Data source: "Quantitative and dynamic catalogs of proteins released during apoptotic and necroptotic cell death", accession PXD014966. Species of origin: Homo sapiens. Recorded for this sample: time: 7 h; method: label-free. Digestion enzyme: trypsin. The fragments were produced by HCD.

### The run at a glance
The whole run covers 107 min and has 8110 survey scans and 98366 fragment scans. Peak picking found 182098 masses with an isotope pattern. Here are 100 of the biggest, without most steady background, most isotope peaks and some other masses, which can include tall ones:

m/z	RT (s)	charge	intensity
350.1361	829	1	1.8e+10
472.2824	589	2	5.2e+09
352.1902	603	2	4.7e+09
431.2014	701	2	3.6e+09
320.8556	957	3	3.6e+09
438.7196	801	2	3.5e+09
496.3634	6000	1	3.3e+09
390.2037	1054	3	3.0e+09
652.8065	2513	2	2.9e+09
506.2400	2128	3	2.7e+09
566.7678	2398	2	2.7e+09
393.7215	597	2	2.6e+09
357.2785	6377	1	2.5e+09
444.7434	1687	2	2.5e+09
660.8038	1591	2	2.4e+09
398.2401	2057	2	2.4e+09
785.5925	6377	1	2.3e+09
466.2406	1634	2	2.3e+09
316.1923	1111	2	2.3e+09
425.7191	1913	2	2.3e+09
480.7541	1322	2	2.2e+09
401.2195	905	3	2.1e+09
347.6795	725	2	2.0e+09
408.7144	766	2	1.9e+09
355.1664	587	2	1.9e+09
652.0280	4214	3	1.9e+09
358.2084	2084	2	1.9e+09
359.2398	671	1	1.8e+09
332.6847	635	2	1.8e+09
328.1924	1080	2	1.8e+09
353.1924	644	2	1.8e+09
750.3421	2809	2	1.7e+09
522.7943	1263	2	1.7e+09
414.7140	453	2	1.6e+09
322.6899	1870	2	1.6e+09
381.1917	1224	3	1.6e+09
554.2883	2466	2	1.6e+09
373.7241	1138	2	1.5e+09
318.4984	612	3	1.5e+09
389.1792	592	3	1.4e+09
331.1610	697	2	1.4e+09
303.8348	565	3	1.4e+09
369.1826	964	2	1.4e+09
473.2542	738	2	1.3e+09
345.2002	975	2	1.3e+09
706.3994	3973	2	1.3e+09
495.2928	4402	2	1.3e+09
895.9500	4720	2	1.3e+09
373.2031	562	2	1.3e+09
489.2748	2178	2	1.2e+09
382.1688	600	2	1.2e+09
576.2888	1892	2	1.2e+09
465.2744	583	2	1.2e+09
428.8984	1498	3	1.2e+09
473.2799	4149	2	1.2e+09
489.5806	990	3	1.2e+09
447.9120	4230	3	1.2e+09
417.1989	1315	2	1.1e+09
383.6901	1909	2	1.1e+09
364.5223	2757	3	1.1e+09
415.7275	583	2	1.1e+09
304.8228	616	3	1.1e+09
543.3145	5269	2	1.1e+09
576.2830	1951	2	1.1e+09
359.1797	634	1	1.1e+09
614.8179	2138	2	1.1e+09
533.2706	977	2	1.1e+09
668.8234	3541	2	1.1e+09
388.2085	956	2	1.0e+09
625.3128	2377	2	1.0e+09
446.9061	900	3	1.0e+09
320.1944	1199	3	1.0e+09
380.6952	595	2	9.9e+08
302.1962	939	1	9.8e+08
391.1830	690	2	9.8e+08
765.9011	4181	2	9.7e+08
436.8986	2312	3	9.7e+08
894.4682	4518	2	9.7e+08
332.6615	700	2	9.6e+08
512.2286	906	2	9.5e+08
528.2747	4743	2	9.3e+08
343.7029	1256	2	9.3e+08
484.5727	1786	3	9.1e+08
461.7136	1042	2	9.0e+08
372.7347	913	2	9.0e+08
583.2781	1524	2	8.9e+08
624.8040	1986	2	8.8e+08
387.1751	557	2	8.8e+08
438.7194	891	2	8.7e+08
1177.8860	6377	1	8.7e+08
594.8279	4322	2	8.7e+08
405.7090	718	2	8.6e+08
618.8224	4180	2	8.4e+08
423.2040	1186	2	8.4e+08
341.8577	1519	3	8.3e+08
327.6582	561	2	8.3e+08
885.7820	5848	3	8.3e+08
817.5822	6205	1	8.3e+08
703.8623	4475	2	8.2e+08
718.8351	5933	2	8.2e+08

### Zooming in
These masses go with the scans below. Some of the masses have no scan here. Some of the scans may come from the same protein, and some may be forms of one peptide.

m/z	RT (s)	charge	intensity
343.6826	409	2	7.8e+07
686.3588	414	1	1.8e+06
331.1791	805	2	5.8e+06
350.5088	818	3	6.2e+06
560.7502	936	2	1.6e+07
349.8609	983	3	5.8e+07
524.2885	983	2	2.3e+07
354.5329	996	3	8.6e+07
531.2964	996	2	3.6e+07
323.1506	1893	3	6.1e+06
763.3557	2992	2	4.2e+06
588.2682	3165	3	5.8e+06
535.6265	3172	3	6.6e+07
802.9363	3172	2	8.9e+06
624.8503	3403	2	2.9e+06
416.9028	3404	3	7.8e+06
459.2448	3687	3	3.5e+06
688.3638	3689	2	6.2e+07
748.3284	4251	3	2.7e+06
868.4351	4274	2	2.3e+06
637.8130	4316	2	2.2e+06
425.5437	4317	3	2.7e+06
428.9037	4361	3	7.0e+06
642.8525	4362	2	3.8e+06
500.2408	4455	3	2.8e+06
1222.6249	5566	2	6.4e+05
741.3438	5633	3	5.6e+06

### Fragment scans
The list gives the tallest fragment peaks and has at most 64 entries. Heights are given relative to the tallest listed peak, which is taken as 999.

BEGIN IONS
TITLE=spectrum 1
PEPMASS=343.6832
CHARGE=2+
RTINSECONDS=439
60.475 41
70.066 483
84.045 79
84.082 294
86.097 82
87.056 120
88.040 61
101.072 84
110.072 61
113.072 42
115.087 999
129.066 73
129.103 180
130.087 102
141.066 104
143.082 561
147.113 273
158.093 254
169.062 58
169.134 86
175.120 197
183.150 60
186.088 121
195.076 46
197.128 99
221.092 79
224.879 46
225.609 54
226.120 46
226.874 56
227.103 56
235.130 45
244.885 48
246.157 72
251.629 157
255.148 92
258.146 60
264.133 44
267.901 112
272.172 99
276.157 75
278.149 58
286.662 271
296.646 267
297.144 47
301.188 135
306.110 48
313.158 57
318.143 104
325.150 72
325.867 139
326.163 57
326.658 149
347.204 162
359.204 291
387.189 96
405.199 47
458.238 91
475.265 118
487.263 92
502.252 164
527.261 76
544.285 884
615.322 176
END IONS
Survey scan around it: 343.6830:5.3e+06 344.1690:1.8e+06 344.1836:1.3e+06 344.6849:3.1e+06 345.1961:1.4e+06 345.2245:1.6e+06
Candidate sequences:
1. AAGQSPR 99%
Fragment matches: 115.087 = a_2, 544.285 = y_5, 143.082 = b_2, 70.066 = imm P, 359.204 = y_3, 158.093 = y_1-NH3, 175.120 = y_1, 615.322 = y_6, 186.088 = GQ internal, 272.172 = y_2, 487.263 = y_4, 255.148 = y_2-NH3, 101.072 = imm Q, 84.045 = imm Q-NH3, 527.261 = y_5-NH3, 129.066 = AG internal, 235.130 = y_4-H2O++, 264.133 = y_5-NH3++

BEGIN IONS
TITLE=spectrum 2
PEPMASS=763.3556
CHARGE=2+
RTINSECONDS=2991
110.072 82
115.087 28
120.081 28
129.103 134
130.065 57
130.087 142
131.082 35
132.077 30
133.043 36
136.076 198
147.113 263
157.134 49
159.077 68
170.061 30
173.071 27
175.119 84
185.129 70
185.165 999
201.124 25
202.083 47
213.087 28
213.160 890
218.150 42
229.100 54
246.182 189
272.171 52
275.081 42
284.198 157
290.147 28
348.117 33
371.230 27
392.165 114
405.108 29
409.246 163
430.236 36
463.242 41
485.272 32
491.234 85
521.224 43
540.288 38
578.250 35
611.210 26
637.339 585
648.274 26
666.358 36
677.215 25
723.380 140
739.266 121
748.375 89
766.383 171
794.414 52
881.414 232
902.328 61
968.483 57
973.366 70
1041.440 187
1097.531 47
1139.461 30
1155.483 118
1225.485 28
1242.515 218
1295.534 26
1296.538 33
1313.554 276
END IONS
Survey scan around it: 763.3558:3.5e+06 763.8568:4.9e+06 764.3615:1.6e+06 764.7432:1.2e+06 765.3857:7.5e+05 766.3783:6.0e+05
Candidate sequences:
1. VLASNC(+57.02)DEPMYVK 99%
Fragment matches: 185.165 = a_2, 213.160 = b_2, 637.339 = y_5, 1313.554 = y_11, 147.113 = y_1, 881.414 = y_7, 1242.515 = y_10, 136.076 = imm Y, 246.182 = y_2, 1041.440 = y_8, 766.383 = y_6, 409.246 = y_3, 284.198 = b_3, 130.087 = y_1-NH3, 129.103 = y_1-H2O, 1155.483 = y_9, 392.165 = PMY internal, 748.375 = y_6-H2O, 491.234 = PMYV internal, 185.129 = LA internal, 159.077 = AS internal, 229.100 = PM internal, 157.134 = LA-CO internal, 202.083 = SN internal, 521.224 = y_8++, 275.081 = NC(+57.02) internal, 540.288 = y_4, 133.043 = imm C(cam), 131.082 = AS-CO internal, 578.250 = y_9++, 1296.538 = y_11-NH3, 485.272 = b_5, 405.108 = C(+57.02)DE internal, 1225.485 = y_10-NH3, 371.230 = b_4, 648.274 = y_11-H2O++, 1295.534 = y_11-H2O

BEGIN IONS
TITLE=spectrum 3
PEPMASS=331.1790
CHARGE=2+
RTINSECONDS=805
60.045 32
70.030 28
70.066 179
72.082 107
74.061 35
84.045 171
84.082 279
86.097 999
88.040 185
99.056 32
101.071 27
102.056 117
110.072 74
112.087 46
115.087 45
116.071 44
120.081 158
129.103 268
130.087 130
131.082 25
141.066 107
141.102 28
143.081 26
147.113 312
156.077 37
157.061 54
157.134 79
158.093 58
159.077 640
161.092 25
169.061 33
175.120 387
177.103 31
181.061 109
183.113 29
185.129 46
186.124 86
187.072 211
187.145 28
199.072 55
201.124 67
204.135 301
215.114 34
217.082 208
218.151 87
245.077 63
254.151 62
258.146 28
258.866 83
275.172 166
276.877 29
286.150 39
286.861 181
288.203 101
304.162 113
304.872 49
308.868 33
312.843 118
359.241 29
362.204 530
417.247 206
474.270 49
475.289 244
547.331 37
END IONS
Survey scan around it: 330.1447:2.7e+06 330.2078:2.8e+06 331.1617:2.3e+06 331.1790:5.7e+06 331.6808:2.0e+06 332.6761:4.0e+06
Candidate sequences:
1. DAISAGK 98%
Fragment matches: 86.097 = imm L/I, 159.077 = a_2, 362.204 = y_4, 147.113 = y_1, 204.135 = y_2, 84.082 = imm K-NH3, 129.103 = y_1-H2O, 475.289 = y_5, 187.072 = b_2, 88.040 = a_1, 275.172 = y_3, 130.087 = y_1-NH3, 186.124 = y_2-H2O, 157.134 = AI-CO internal, 201.124 = IS internal, 185.129 = AI internal, 169.061 = b_2-H2O, 60.045 = imm S, 183.113 = IS-H2O internal, 258.146 = y_3-NH3

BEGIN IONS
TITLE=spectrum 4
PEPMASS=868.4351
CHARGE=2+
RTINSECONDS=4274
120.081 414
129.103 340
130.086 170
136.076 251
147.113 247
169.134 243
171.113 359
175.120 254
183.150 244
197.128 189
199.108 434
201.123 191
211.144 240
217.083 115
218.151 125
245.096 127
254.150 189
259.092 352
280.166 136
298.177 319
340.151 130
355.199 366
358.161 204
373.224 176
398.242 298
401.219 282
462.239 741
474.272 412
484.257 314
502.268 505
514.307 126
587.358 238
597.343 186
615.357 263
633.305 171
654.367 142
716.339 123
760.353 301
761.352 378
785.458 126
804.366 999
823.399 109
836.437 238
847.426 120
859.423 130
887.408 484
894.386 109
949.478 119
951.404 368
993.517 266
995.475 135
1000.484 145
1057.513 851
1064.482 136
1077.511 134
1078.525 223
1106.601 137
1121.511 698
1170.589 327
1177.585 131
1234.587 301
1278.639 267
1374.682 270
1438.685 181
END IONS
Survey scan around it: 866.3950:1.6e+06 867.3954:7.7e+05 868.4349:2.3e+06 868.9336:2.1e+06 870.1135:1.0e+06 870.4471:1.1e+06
Candidate sequences:
1. TPVGFIGLGNM(+15.99)GNPM(+15.99)AK 90%
Fragment matches: 1057.513 = y_11-CH4SO, 462.239 = y_4, 1121.511 = y_11, 502.268 = b_5, 887.408 = y_9-CH4SO, 199.108 = b_2, 120.081 = imm F, 474.272 = a_5, 951.404 = y_9, 355.199 = b_4, 171.113 = a_2, 129.103 = y_1-H2O, 298.177 = b_3, 484.257 = b_5-H2O, 1234.587 = y_12, 398.242 = y_4-CH4SO, 401.219 = PVGF internal, 1374.682 = y_14-CH4SO, 615.357 = b_6, 147.113 = y_1, 169.134 = PV-CO internal, 836.437 = p-CH4SO++, 587.358 = a_6, 201.123 = y_2-NH3, 197.128 = PV internal, 254.150 = PVG internal, 597.343 = b_6-H2O, 1438.685 = y_14, 633.305 = y_6, 130.086 = y_1-NH3, 654.367 = b_7-H2O, 1064.482 = y_10, 280.166 = b_3-H2O, 859.423 = p-H2O++, 245.096 = PM(+15.99) internal, 514.307 = PVGFI internal, 785.458 = b_8, 218.151 = y_2, 716.339 = y_7-CH4SO, 894.386 = y_8

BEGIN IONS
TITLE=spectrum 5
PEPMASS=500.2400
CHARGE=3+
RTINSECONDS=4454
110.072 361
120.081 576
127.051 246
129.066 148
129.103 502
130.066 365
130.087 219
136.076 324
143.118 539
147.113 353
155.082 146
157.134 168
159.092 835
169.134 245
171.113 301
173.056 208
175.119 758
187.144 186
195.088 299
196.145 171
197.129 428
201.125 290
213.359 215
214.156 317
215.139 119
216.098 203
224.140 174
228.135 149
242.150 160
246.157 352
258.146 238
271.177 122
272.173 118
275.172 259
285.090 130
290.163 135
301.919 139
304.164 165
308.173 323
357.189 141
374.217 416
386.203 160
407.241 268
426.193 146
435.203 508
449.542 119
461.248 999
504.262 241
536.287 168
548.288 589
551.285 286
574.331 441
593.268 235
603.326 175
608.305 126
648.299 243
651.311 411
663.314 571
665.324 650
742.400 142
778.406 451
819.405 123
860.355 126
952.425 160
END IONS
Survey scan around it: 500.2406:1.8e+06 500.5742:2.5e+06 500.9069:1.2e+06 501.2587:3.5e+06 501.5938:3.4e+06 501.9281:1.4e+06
Candidate sequences: no confident match
Several fragments fit a peptide of similar m/z: HGIVEDWDLMER [z=3] - 175.119 = y_1, 195.088 = b_2, 304.164 = y_2, 308.173 = b_3, 407.241 = b_4, 435.203 = y_3, 536.287 = b_5, 548.288 = y_4, 651.311 = b_6, 663.314 = y_5

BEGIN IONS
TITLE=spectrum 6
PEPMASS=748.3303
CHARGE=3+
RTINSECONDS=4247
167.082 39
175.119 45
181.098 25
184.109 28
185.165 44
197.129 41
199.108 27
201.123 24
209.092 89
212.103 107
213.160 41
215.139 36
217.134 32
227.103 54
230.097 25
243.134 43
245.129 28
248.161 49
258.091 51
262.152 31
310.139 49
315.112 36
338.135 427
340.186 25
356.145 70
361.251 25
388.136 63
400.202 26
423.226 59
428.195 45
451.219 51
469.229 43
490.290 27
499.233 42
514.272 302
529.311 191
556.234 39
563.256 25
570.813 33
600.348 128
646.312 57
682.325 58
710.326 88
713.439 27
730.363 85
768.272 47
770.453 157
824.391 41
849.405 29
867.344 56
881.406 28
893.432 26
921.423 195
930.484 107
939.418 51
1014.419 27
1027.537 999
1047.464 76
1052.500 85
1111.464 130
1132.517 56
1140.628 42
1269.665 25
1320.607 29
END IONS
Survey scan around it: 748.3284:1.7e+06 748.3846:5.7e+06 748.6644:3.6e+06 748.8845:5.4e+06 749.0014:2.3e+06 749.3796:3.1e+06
Candidate sequences:
1. ERYNFPNPNPFVEDDM(+15.99)DK 90%
Fragment matches: 921.423 = b_7, 1111.464 = y_9, 710.326 = b_5, 1047.464 = y_9-CH4SO, 867.344 = y_7, 1132.517 = b_9, 768.272 = y_6, 556.234 = y_9++, 893.432 = a_7, 563.256 = b_4
Apparently also in the isolation window: EPELPC(+57.02)GLAPAVSR [z=2] - 175.119 = y_1, 227.103 = b_2, 262.152 = y_2, 356.145 = b_3, 469.229 = b_4, 529.311 = y_5, 600.348 = y_6, 770.453 = y_8, 930.484 = y_9, 1027.537 = y_10, 1269.665 = y_12

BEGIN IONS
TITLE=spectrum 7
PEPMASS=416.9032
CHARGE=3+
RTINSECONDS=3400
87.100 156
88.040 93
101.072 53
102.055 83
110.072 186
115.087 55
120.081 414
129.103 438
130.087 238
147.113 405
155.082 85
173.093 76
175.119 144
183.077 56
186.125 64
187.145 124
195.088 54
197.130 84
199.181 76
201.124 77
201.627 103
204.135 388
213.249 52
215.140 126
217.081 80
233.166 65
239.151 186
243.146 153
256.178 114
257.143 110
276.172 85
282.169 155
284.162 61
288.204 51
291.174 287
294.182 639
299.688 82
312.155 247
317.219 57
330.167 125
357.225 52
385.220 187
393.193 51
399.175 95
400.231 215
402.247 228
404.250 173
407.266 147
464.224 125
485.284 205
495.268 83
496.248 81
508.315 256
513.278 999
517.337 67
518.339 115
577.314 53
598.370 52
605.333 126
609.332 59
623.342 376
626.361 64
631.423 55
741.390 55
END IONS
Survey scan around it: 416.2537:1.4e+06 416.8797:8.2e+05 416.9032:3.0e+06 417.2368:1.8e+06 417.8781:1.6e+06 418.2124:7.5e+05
Candidate sequences:
1. VREQIDTLFK 99%
Fragment matches: 513.278 = b_4, 294.182 = y_2, 129.103 = y_1-H2O, 120.081 = imm F, 147.113 = y_1, 204.135 = y_3++, 623.342 = y_5, 508.315 = y_4, 312.155 = IDT-H2O internal, 130.087 = y_1-NH3, 485.284 = a_4, 385.220 = b_3, 239.151 = b_2-NH3, 407.266 = y_3, 215.140 = TL internal, 605.333 = y_5-H2O, 330.167 = IDT internal, 187.145 = TL-CO internal, 256.178 = b_2, 257.143 = b_4++, 88.040 = imm D, 276.172 = y_2-H2O, 197.130 = TL-H2O internal, 102.055 = imm E, 495.268 = b_4-H2O, 496.248 = b_4-NH3, 217.081 = DT internal, 626.361 = b_5, 609.332 = b_5-NH3, 741.390 = b_6, 101.072 = imm Q, 357.225 = a_3, 598.370 = a_5

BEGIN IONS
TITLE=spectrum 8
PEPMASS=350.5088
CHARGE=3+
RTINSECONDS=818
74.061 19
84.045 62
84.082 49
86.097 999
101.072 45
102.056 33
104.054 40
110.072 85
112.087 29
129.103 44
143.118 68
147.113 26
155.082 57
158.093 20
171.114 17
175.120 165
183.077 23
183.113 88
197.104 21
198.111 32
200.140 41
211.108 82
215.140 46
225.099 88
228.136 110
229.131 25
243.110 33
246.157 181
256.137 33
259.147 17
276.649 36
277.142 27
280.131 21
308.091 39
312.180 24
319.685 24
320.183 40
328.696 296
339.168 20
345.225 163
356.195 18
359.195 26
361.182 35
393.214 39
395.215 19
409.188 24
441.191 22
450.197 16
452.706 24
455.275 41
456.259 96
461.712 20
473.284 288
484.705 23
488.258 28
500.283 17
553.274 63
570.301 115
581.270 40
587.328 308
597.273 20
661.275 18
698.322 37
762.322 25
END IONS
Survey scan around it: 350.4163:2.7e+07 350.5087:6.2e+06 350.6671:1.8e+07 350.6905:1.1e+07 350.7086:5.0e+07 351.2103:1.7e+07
Candidate sequences:
1. M(+15.99)MVANKPDK 55%
2. MM(+15.99)VANKPDK 15%
3. anything else 30%
The site of the modification is ambiguous.
Fragment matches for the first candidate: 84.082 = imm K-NH3, 129.103 = y_1-H2O, 104.054 = imm M, 147.113 = y_1, 359.195 = y_3, 74.061 = y_1++

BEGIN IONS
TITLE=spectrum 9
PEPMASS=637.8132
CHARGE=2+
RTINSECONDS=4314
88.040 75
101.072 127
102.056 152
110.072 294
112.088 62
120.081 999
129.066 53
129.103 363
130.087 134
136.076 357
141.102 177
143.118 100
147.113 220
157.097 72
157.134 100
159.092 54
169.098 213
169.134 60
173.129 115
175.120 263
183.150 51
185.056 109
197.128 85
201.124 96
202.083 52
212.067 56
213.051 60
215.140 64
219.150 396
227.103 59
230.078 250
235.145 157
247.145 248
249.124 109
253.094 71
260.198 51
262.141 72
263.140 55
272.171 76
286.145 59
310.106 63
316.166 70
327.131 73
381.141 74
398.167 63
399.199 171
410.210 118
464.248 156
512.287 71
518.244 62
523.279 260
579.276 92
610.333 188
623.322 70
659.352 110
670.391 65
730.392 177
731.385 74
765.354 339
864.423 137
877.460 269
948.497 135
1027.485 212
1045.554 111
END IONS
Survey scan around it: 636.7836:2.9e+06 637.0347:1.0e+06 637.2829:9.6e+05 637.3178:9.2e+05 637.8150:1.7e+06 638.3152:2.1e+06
Candidate sequences:
1. DNPAFAFLHDK 99%
Fragment matches: 120.081 = imm F, 129.103 = y_1-H2O, 110.072 = imm H, 877.460 = y_7, 523.279 = y_9++, 230.078 = b_2, 147.113 = y_1, 169.098 = PA internal, 141.102 = PA-CO internal, 730.392 = y_6, 399.199 = y_3, 948.497 = y_8, 130.087 = y_1-NH3, 1045.554 = y_9, 659.352 = y_5, 88.040 = a_1, 381.141 = b_4-NH3, 327.131 = b_3, 262.141 = y_2, 253.094 = HD internal, 512.287 = y_4, 316.166 = PAF internal, 310.106 = b_3-NH3, 398.167 = b_4, 213.051 = b_2-NH3, 212.067 = b_2-H2O, 202.083 = a_2

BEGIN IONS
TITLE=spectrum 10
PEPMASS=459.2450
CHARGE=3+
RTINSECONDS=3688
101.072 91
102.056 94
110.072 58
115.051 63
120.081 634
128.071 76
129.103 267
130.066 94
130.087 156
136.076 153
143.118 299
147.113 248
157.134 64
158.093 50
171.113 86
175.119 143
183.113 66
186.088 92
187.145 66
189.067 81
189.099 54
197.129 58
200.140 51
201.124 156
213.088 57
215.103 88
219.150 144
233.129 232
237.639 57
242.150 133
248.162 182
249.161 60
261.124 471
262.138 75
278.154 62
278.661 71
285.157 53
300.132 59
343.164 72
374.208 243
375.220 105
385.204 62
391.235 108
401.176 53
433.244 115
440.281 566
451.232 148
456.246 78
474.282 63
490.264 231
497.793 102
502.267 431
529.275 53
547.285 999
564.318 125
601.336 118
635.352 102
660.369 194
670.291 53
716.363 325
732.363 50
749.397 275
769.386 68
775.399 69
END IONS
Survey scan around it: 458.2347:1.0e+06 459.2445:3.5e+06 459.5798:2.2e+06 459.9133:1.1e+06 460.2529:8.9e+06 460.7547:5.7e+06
Candidate sequences:
1. PYIQVDIGGGQTK 99%
Fragment matches: 547.285 = y_6, 261.124 = b_2, 502.267 = b_4, 716.363 = b_6, 143.118 = IG-CO internal, 129.103 = y_1-H2O, 147.113 = y_1, 374.208 = b_3, 233.129 = a_2, 490.264 = y_5, 660.369 = y_7, 248.162 = y_2, 130.087 = y_1-NH3, 136.076 = imm Y, 242.150 = IQ internal, 601.336 = b_5, 433.244 = y_4, 186.088 = GQ internal, 101.072 = imm Q, 215.103 = VD internal, 171.113 = IG internal, 456.246 = IQVD internal, 343.164 = QVD internal, 775.399 = y_8, 115.051 = GG internal, 300.132 = GGGQ internal, 285.157 = IGGG internal, 529.275 = y_6-H2O, 158.093 = GQ-CO internal

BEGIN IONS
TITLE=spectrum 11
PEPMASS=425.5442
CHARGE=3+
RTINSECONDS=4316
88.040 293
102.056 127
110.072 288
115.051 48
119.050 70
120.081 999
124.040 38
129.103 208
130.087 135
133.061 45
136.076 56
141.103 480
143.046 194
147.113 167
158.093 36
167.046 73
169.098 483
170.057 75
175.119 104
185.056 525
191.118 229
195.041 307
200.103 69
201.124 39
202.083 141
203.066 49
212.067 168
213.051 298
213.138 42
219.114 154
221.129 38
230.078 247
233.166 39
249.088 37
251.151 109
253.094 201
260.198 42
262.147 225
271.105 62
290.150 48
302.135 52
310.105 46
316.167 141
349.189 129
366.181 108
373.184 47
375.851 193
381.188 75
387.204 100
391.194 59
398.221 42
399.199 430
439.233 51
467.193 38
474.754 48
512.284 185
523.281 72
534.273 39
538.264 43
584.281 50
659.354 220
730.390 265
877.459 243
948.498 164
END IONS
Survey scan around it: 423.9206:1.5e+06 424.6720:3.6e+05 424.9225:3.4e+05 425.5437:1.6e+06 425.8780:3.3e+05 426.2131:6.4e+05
Same neutral mass as scan 9, in a different charge state and at about the same time. Recurring here: that scan's y_1, y_3, y_4, y_5, y_6, y_7, y_8 and y_9++.
Candidate sequences:
1. DNPAFAFLHDK 99%
Fragment matches: 120.081 = imm F, 169.098 = PA internal, 141.103 = PA-CO internal, 399.199 = y_3, 213.051 = b_2-NH3, 88.040 = a_1, 110.072 = imm H, 730.390 = y_6, 230.078 = b_2, 877.459 = y_7, 191.118 = AF-CO internal, 659.354 = y_5, 129.103 = y_1-H2O, 253.094 = HD internal, 512.284 = y_4, 212.067 = b_2-H2O, 147.113 = y_1, 948.498 = y_8, 219.114 = AF internal, 202.083 = a_2, 316.167 = PAF internal, 130.087 = y_1-NH3, 349.189 = y_9+++, 251.151 = LH internal, 366.181 = FAF internal, 387.204 = y_10+++, 381.188 = y_3-H2O, 523.281 = y_9++, 200.103 = y_3++, 439.233 = y_7++, 474.754 = y_8++, 290.150 = AFA internal, 310.105 = b_3-NH3, 398.221 = FLH internal, 534.273 = PAFAF internal

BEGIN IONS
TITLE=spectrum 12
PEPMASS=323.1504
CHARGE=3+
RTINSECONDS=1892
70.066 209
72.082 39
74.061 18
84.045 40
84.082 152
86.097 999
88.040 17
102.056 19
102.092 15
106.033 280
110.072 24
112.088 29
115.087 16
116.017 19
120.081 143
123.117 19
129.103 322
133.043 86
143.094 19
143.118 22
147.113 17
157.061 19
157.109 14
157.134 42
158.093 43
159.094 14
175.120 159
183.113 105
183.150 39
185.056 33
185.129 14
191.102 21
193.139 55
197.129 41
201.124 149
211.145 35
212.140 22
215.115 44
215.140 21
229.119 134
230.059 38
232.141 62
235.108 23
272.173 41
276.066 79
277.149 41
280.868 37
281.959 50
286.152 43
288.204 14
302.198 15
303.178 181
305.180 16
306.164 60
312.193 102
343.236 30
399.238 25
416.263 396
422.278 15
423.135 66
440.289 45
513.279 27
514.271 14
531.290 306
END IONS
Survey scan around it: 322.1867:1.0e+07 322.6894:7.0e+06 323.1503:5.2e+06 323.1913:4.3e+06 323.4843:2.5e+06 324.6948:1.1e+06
Candidate sequences:
1. QM(+15.99)M(+15.99)EQLR 80%
2. anything else 20%
Fragment matches: 86.097 = imm L/I, 416.263 = y_3, 175.120 = y_1, 423.135 = b_3, 158.093 = y_1-NH3, 84.045 = imm E-H2O, 112.088 = imm R-NH3, 399.238 = y_3-NH3, 102.056 = imm E, 157.109 = y_1-H2O, 288.204 = y_2

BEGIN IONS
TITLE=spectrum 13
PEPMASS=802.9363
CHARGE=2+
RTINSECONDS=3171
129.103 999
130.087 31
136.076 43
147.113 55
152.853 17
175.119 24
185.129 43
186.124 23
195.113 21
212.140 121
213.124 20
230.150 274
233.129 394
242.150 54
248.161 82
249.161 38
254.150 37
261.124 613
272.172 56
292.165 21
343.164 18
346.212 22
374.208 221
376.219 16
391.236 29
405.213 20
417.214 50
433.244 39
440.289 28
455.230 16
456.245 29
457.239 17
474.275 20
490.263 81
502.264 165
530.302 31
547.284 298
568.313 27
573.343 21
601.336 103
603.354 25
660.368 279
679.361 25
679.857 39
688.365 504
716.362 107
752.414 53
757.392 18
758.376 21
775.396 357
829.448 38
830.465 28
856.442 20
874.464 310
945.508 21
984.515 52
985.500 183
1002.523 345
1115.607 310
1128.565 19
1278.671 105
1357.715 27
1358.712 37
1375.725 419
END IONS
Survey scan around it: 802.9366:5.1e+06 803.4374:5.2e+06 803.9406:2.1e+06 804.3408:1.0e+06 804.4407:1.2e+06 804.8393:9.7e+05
Against scan 10, the neutral mass is about 229.14 Da heavier. Recurring here: that scan's y_1, y_2, y_4, y_6, y_7 and y_8. Moved by the same mass: that scan's b_2 to 490.263 (b_4 here), b_3 to 603.354 (b_5 here), b_6 to 945.508 (b_8 here).
Candidate sequences:
1. TKPYIQVDIGGGQTK 99%
Fragment matches: 129.103 = y_1-H2O, 261.124 = PY internal, 688.365 = y_13++, 1375.725 = y_13, 233.129 = PY-CO internal, 775.396 = y_8, 1002.523 = y_10, 1115.607 = b_10, 874.464 = y_9, 547.284 = y_6, 660.368 = y_7, 230.150 = b_2, 374.208 = PYI internal, 985.500 = y_10-NH3, 502.264 = PYIQ internal, 212.140 = b_2-H2O, 716.362 = PYIQVD internal, 1278.671 = y_12, 601.336 = PYIQV internal, 248.161 = y_2, 490.263 = b_4, 147.113 = y_1, 242.150 = IQ internal, 752.414 = y_14++, 984.515 = y_10-H2O, 136.076 = imm Y, 433.244 = y_4, 679.857 = y_13-NH3++, 1358.712 = b_13 isotope, 130.087 = y_1-NH3, 456.245 = IQVD internal, 1357.715 = b_13, 679.361 = b_13++, 603.354 = b_5, 758.376 = y_8-NH3, 945.508 = b_8, 213.124 = b_2-NH3, 405.213 = YIQ internal, 343.164 = QVD internal, 757.392 = y_8-H2O, 376.219 = y_3

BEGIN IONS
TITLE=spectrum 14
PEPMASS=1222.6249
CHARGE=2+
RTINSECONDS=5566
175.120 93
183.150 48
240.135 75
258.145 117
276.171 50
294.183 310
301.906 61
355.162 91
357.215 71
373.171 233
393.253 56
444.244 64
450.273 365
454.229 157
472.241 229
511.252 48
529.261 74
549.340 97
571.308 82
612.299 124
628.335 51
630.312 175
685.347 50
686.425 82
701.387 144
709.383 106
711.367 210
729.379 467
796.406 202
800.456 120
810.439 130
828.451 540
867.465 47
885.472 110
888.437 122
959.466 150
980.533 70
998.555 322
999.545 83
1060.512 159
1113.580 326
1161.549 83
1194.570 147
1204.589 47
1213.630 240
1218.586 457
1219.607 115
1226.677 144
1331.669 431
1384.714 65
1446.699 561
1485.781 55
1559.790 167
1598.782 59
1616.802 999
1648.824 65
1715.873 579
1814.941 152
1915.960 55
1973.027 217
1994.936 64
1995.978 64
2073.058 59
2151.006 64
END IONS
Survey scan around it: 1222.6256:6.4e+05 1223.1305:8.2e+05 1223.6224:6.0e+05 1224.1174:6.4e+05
Candidate sequences:
1. KEDVGTVVGIDLGTTYSC(+57.02)VGVFK 98%
Fragment matches: 1616.802 = y_15, 1715.873 = y_16, 1446.699 = y_13, 828.451 = b_8, 729.379 = b_7, 1218.586 = y_11, 1331.669 = y_12, 450.273 = y_4, 1113.580 = b_11, 998.555 = b_10, 294.183 = y_2, 1213.630 = p-H2O++, 373.171 = b_3, 472.241 = b_4, 1973.027 = y_19, 711.367 = b_7-H2O, 796.406 = y_7, 630.312 = b_6, 1559.790 = y_14, 1060.512 = y_9, 454.229 = b_4-H2O, 1814.941 = y_17, 959.466 = y_8, 701.387 = a_7, 1226.677 = b_12, 810.439 = b_8-H2O, 612.299 = b_6-H2O, 800.456 = a_8, 258.145 = b_2, 885.472 = b_9, 709.383 = y_6, 549.340 = y_5, 355.162 = b_3-H2O, 1161.549 = y_10, 240.135 = b_2-H2O, 529.261 = b_5, 357.215 = VGTV internal, 980.533 = b_10-H2O, 1648.824 = b_16, 444.244 = a_4, 1598.782 = y_15-H2O, 393.253 = y_3, 1915.960 = y_18, 1485.781 = b_15, 276.171 = y_2-H2O, 511.252 = b_5-H2O, 867.465 = b_9-H2O

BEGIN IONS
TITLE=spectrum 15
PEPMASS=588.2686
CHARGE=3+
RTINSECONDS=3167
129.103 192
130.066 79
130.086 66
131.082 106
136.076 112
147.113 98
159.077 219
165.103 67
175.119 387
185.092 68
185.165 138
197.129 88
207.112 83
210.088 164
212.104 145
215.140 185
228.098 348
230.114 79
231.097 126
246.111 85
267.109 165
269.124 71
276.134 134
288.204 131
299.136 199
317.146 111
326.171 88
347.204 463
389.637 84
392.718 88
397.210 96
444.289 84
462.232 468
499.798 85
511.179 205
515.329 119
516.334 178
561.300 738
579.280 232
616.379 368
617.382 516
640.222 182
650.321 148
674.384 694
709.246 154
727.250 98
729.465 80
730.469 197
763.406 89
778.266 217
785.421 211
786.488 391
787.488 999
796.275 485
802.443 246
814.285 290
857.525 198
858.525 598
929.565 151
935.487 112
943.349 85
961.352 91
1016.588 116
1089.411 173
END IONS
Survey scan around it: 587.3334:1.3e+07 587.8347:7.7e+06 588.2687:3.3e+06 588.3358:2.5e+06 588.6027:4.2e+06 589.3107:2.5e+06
Candidate sequences:
1. HEEDESSFQLVDTAR 99%
Fragment matches: 561.300 = y_5, 674.384 = y_6, 796.275 = b_7-H2O, 462.232 = y_4, 347.204 = y_3, 175.119 = y_1, 814.285 = b_7, 802.443 = y_7, 785.421 = y_7-NH3, 511.179 = b_4, 640.222 = b_5, 1089.411 = b_9, 267.109 = b_2, 709.246 = b_6-H2O, 727.250 = b_6, 961.352 = b_8, 392.718 = y_7-H2O++, 943.349 = b_8-H2O, 165.103 = y_3-H2O++

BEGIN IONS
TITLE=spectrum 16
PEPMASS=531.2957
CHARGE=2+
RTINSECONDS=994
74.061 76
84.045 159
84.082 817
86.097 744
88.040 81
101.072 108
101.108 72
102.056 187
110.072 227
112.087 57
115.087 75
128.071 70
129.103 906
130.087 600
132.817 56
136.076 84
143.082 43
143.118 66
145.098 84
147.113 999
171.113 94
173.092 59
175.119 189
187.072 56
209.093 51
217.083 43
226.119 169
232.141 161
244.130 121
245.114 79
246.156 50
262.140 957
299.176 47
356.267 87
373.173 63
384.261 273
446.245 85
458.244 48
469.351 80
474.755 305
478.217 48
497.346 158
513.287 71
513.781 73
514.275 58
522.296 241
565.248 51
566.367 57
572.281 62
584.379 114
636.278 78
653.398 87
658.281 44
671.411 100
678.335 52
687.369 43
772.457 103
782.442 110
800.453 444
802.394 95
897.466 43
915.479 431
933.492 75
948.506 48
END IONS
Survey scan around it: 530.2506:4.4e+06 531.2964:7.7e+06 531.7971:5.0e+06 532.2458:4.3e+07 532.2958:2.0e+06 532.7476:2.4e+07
Candidate sequences:
1. LGGK(+28.03)LSSEDK 90%
Fragment matches: 147.113 = y_1, 262.140 = y_2, 129.103 = y_1-H2O, 84.082 = imm K-NH3, 86.097 = imm L/I, 130.087 = y_1-NH3, 800.453 = b_8, 915.479 = b_9, 474.755 = y_9++, 384.261 = b_4, 522.296 = p-H2O++, 102.056 = imm E, 84.045 = imm E-H2O, 497.346 = b_5, 244.130 = y_2-H2O, 584.379 = b_6, 782.442 = b_8-H2O, 772.457 = a_8, 671.411 = b_7, 171.113 = b_2, 653.398 = b_7-H2O, 356.267 = a_4, 446.245 = y_8++, 88.040 = imm D, 469.351 = a_5, 245.114 = y_2-NH3, 101.108 = imm K, 143.118 = a_2, 373.173 = y_3-H2O, 566.367 = b_6-H2O, 678.335 = y_6, 565.248 = y_5, 948.506 = y_9, 478.217 = y_4, 458.244 = b_9++, 897.466 = b_9-H2O, 217.083 = SE internal

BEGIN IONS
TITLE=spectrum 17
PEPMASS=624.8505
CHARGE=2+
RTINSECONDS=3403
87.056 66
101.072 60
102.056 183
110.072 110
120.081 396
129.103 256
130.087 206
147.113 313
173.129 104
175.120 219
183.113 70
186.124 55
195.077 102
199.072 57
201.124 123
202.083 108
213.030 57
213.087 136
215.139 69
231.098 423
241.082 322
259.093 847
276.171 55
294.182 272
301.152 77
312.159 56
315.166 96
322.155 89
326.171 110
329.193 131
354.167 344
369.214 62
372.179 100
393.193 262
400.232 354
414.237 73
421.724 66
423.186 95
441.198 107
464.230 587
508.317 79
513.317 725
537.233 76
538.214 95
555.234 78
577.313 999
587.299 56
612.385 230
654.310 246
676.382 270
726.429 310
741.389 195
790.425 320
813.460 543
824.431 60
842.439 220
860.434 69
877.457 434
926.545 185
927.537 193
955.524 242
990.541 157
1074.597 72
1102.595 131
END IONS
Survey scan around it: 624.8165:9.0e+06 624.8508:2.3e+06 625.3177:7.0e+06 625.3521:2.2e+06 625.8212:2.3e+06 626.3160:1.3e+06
Same neutral mass as scan 7, in a different charge state and at about the same time. The peaks in common include that scan's b_6, y_1, y_2 and y_4.
Candidate sequences:
1. VREQIDTLFK 90%
Fragment matches: 120.081 = imm F, 147.113 = y_1, 294.182 = y_2, 129.103 = y_1-H2O, 955.524 = b_8, 842.439 = b_7, 130.087 = y_1-NH3, 741.389 = b_6, 102.056 = imm E, 1102.595 = b_9, 508.317 = y_4, 1074.597 = a_9, 421.724 = b_7++, 101.072 = imm Q, 824.431 = b_7-H2O, 276.171 = y_2-H2O
Apparently also in the isolation window: EELSNVLAAM(+15.99)R [z=2] - 175.120 = y_1, 259.093 = b_2, 322.155 = y_2, 372.179 = b_3, 393.193 = y_3, 464.230 = y_4, 577.313 = y_5, 676.382 = y_6, 790.425 = y_7, 877.457 = y_8, 990.541 = y_9

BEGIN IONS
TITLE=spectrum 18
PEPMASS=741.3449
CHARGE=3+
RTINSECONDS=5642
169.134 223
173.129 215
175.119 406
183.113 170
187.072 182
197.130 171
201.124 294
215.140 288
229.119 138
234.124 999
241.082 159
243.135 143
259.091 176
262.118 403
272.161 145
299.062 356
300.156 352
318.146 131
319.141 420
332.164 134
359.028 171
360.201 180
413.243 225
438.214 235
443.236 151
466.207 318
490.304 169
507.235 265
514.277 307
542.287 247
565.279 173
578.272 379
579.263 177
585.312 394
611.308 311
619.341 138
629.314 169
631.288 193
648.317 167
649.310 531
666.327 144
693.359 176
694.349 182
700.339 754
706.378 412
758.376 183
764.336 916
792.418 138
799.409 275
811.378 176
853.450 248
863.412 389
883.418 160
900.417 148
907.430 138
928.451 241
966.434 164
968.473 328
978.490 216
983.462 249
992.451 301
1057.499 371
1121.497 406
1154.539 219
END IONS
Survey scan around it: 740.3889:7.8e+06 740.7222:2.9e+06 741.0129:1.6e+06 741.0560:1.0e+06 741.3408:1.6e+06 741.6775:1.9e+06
Candidate sequences:
1. (+57.02)-IEIESFYEGEDFSETLTR 70%
2. anything else 30%
Fragment matches: 706.378 = y_6, 175.119 = y_1, 300.156 = b_2, 968.473 = y_8, 611.308 = b_5-H2O, 853.450 = y_7, 542.287 = b_4, 413.243 = b_3, 1154.539 = y_10, 758.376 = b_6-H2O, 490.304 = y_4, 629.314 = b_5, 272.161 = a_2, 619.341 = y_5

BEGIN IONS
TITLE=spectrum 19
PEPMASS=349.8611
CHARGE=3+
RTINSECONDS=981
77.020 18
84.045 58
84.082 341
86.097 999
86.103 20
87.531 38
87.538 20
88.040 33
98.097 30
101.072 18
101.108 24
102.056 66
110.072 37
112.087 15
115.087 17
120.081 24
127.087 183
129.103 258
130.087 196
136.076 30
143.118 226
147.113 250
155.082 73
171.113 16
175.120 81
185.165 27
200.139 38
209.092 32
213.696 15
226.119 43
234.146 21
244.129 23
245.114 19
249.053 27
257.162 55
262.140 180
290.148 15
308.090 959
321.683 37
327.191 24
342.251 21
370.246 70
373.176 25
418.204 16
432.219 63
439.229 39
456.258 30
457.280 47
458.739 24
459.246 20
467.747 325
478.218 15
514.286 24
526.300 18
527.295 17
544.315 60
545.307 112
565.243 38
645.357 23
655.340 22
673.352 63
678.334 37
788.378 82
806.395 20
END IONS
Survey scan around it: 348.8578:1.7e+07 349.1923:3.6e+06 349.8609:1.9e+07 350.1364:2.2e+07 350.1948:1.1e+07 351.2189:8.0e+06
Against scan 16, the neutral mass is about 14.02 Da lighter. Shared peaks include scan 16's b_2, y_1, y_2, y_4, y_5 and y_6. Moved by the same mass, divided by the ion's charge: that scan's b_4 to 370.246, y_9++ to 467.747.
Candidate sequences:
1. LGGK(+14.02)LSSEDK 90%
Fragment matches: 86.097 = imm L/I, 84.082 = imm K-NH3, 467.747 = y_9++, 129.103 = y_1-H2O, 147.113 = y_1, 143.118 = a_2, 130.087 = y_1-NH3, 262.140 = y_2, 370.246 = b_4, 102.056 = imm E, 84.045 = imm E-H2O, 257.162 = GGK(+14.02) internal, 565.243 = y_5, 200.139 = a_3, 678.334 = y_6, 88.040 = imm D, 373.176 = y_3-H2O, 101.108 = imm K, 458.739 = y_9-H2O++, 244.129 = y_2-H2O, 342.251 = a_4, 245.114 = y_2-NH3, 171.113 = b_2, 478.218 = y_4

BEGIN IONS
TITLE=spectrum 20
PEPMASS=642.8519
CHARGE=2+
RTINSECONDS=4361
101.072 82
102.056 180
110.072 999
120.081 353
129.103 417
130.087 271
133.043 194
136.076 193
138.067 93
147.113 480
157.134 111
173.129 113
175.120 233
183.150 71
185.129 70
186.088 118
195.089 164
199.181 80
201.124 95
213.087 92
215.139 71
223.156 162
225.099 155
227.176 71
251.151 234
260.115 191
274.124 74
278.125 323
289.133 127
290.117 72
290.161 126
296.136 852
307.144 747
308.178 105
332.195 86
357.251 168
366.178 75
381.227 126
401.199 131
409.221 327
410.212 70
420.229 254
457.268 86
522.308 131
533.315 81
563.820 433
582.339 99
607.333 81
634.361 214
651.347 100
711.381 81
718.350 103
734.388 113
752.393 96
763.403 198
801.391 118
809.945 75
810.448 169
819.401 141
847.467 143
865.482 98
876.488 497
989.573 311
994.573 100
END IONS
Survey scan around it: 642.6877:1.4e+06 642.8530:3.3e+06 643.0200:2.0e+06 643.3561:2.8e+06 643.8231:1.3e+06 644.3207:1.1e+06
Candidate sequences:
1. ASHLLETLLC(+57.02)K 99%
Fragment matches: 110.072 = imm H, 296.136 = b_3, 307.144 = y_2, 876.488 = y_7, 147.113 = y_1, 563.820 = y_9++, 129.103 = y_1-H2O, 409.221 = b_4, 278.125 = b_3-H2O, 989.573 = y_8, 130.087 = y_1-NH3, 420.229 = y_3, 251.151 = HL internal, 634.361 = y_5, 763.403 = y_6, 133.043 = imm C(cam), 102.056 = imm E, 223.156 = HL-CO internal, 225.099 = SH internal, 847.467 = b_8-H2O, 522.308 = b_5, 289.133 = y_2-H2O, 381.227 = a_4, 734.388 = b_7-H2O, 651.347 = b_6, 865.482 = b_8, 752.393 = b_7, 457.268 = LLET internal, 533.315 = y_4, 607.333 = y_10++, 199.181 = LL-CO internal, 274.124 = LC(+57.02) internal, 290.117 = y_2-NH3, 227.176 = LL internal, 215.139 = TL internal
Apparently also in the isolation window: HGLPPSETIAIVEHINAK [z=3] - 195.089 = b_2, 332.195 = y_3, 582.339 = y_5, 711.381 = y_6, 718.350 = b_7, 810.448 = y_7, 819.401 = b_8, 994.573 = y_9

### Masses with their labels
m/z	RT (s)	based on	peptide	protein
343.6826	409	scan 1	AAGQSPR	TBCB
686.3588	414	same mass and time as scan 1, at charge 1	AAGQSPR	TBCB
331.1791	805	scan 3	DAISAGK	CHERP
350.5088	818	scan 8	M(+15.99)MVANKPDK (uncertain)	SNX2, if the peptide is right
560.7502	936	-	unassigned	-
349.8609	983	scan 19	LGGK(+14.02)LSSEDK	HSPA5
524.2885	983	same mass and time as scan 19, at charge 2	LGGK(+14.02)LSSEDK	HSPA5
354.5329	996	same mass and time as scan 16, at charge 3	LGGK(+28.03)LSSEDK	HSPA5
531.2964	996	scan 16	LGGK(+28.03)LSSEDK	HSPA5
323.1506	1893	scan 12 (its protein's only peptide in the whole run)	QM(+15.99)M(+15.99)EQLR (uncertain)	TSGA10, if the peptide is right (rests on one peptide)
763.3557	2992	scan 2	VLASNC(+57.02)DEPMYVK	RPS12
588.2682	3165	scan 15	HEEDESSFQLVDTAR	EIF3D
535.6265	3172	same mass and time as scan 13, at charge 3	TKPYIQVDIGGGQTK	HSPA5
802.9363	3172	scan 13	TKPYIQVDIGGGQTK	HSPA5
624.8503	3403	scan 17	VREQIDTLFK	CEBPZ
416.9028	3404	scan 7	VREQIDTLFK	CEBPZ
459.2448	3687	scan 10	PYIQVDIGGGQTK	HSPA5
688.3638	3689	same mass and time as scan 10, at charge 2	PYIQVDIGGGQTK	HSPA5
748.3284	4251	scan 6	ERYNFPNPNPFVEDDM(+15.99)DK	EIF3D
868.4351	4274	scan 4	TPVGFIGLGNM(+15.99)GNPM(+15.99)AK	HIBADH
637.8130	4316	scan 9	DNPAFAFLHDK	SUGP1
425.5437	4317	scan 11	DNPAFAFLHDK	SUGP1
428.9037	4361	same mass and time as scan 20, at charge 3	ASHLLETLLC(+57.02)K	CEBPZ
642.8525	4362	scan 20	ASHLLETLLC(+57.02)K	CEBPZ
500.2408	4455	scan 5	unassigned	-
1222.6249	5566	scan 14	KEDVGTVVGIDLGTTYSC(+57.02)VGVFK	HSPA5
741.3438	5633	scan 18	(+57.02)-IEIESFYEGEDFSETLTR (uncertain)	HSPA5, if the peptide is right

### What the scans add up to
- Scans 6 and 15: 2 peptides of Eukaryotic translation initiation factor 3 subunit D (EIF3D, O15371). These scans cover residues 73-87 and 333-350 of its 548 residues.
- Scans 7, 17 and 20: 2 peptides of CCAAT/enhancer-binding protein zeta (CEBPZ, Q03701). These scans cover residues 402-412 and 504-513 of its 1054 residues.
- Scans 10, 13, 14, 16 and 19: 4 peptides of Endoplasmic reticulum chaperone BiP (HSPA5, P11021). These scans cover residues 24-46, 124-138 and 582-591 of its 654 residues. Scan 18 may belong here too.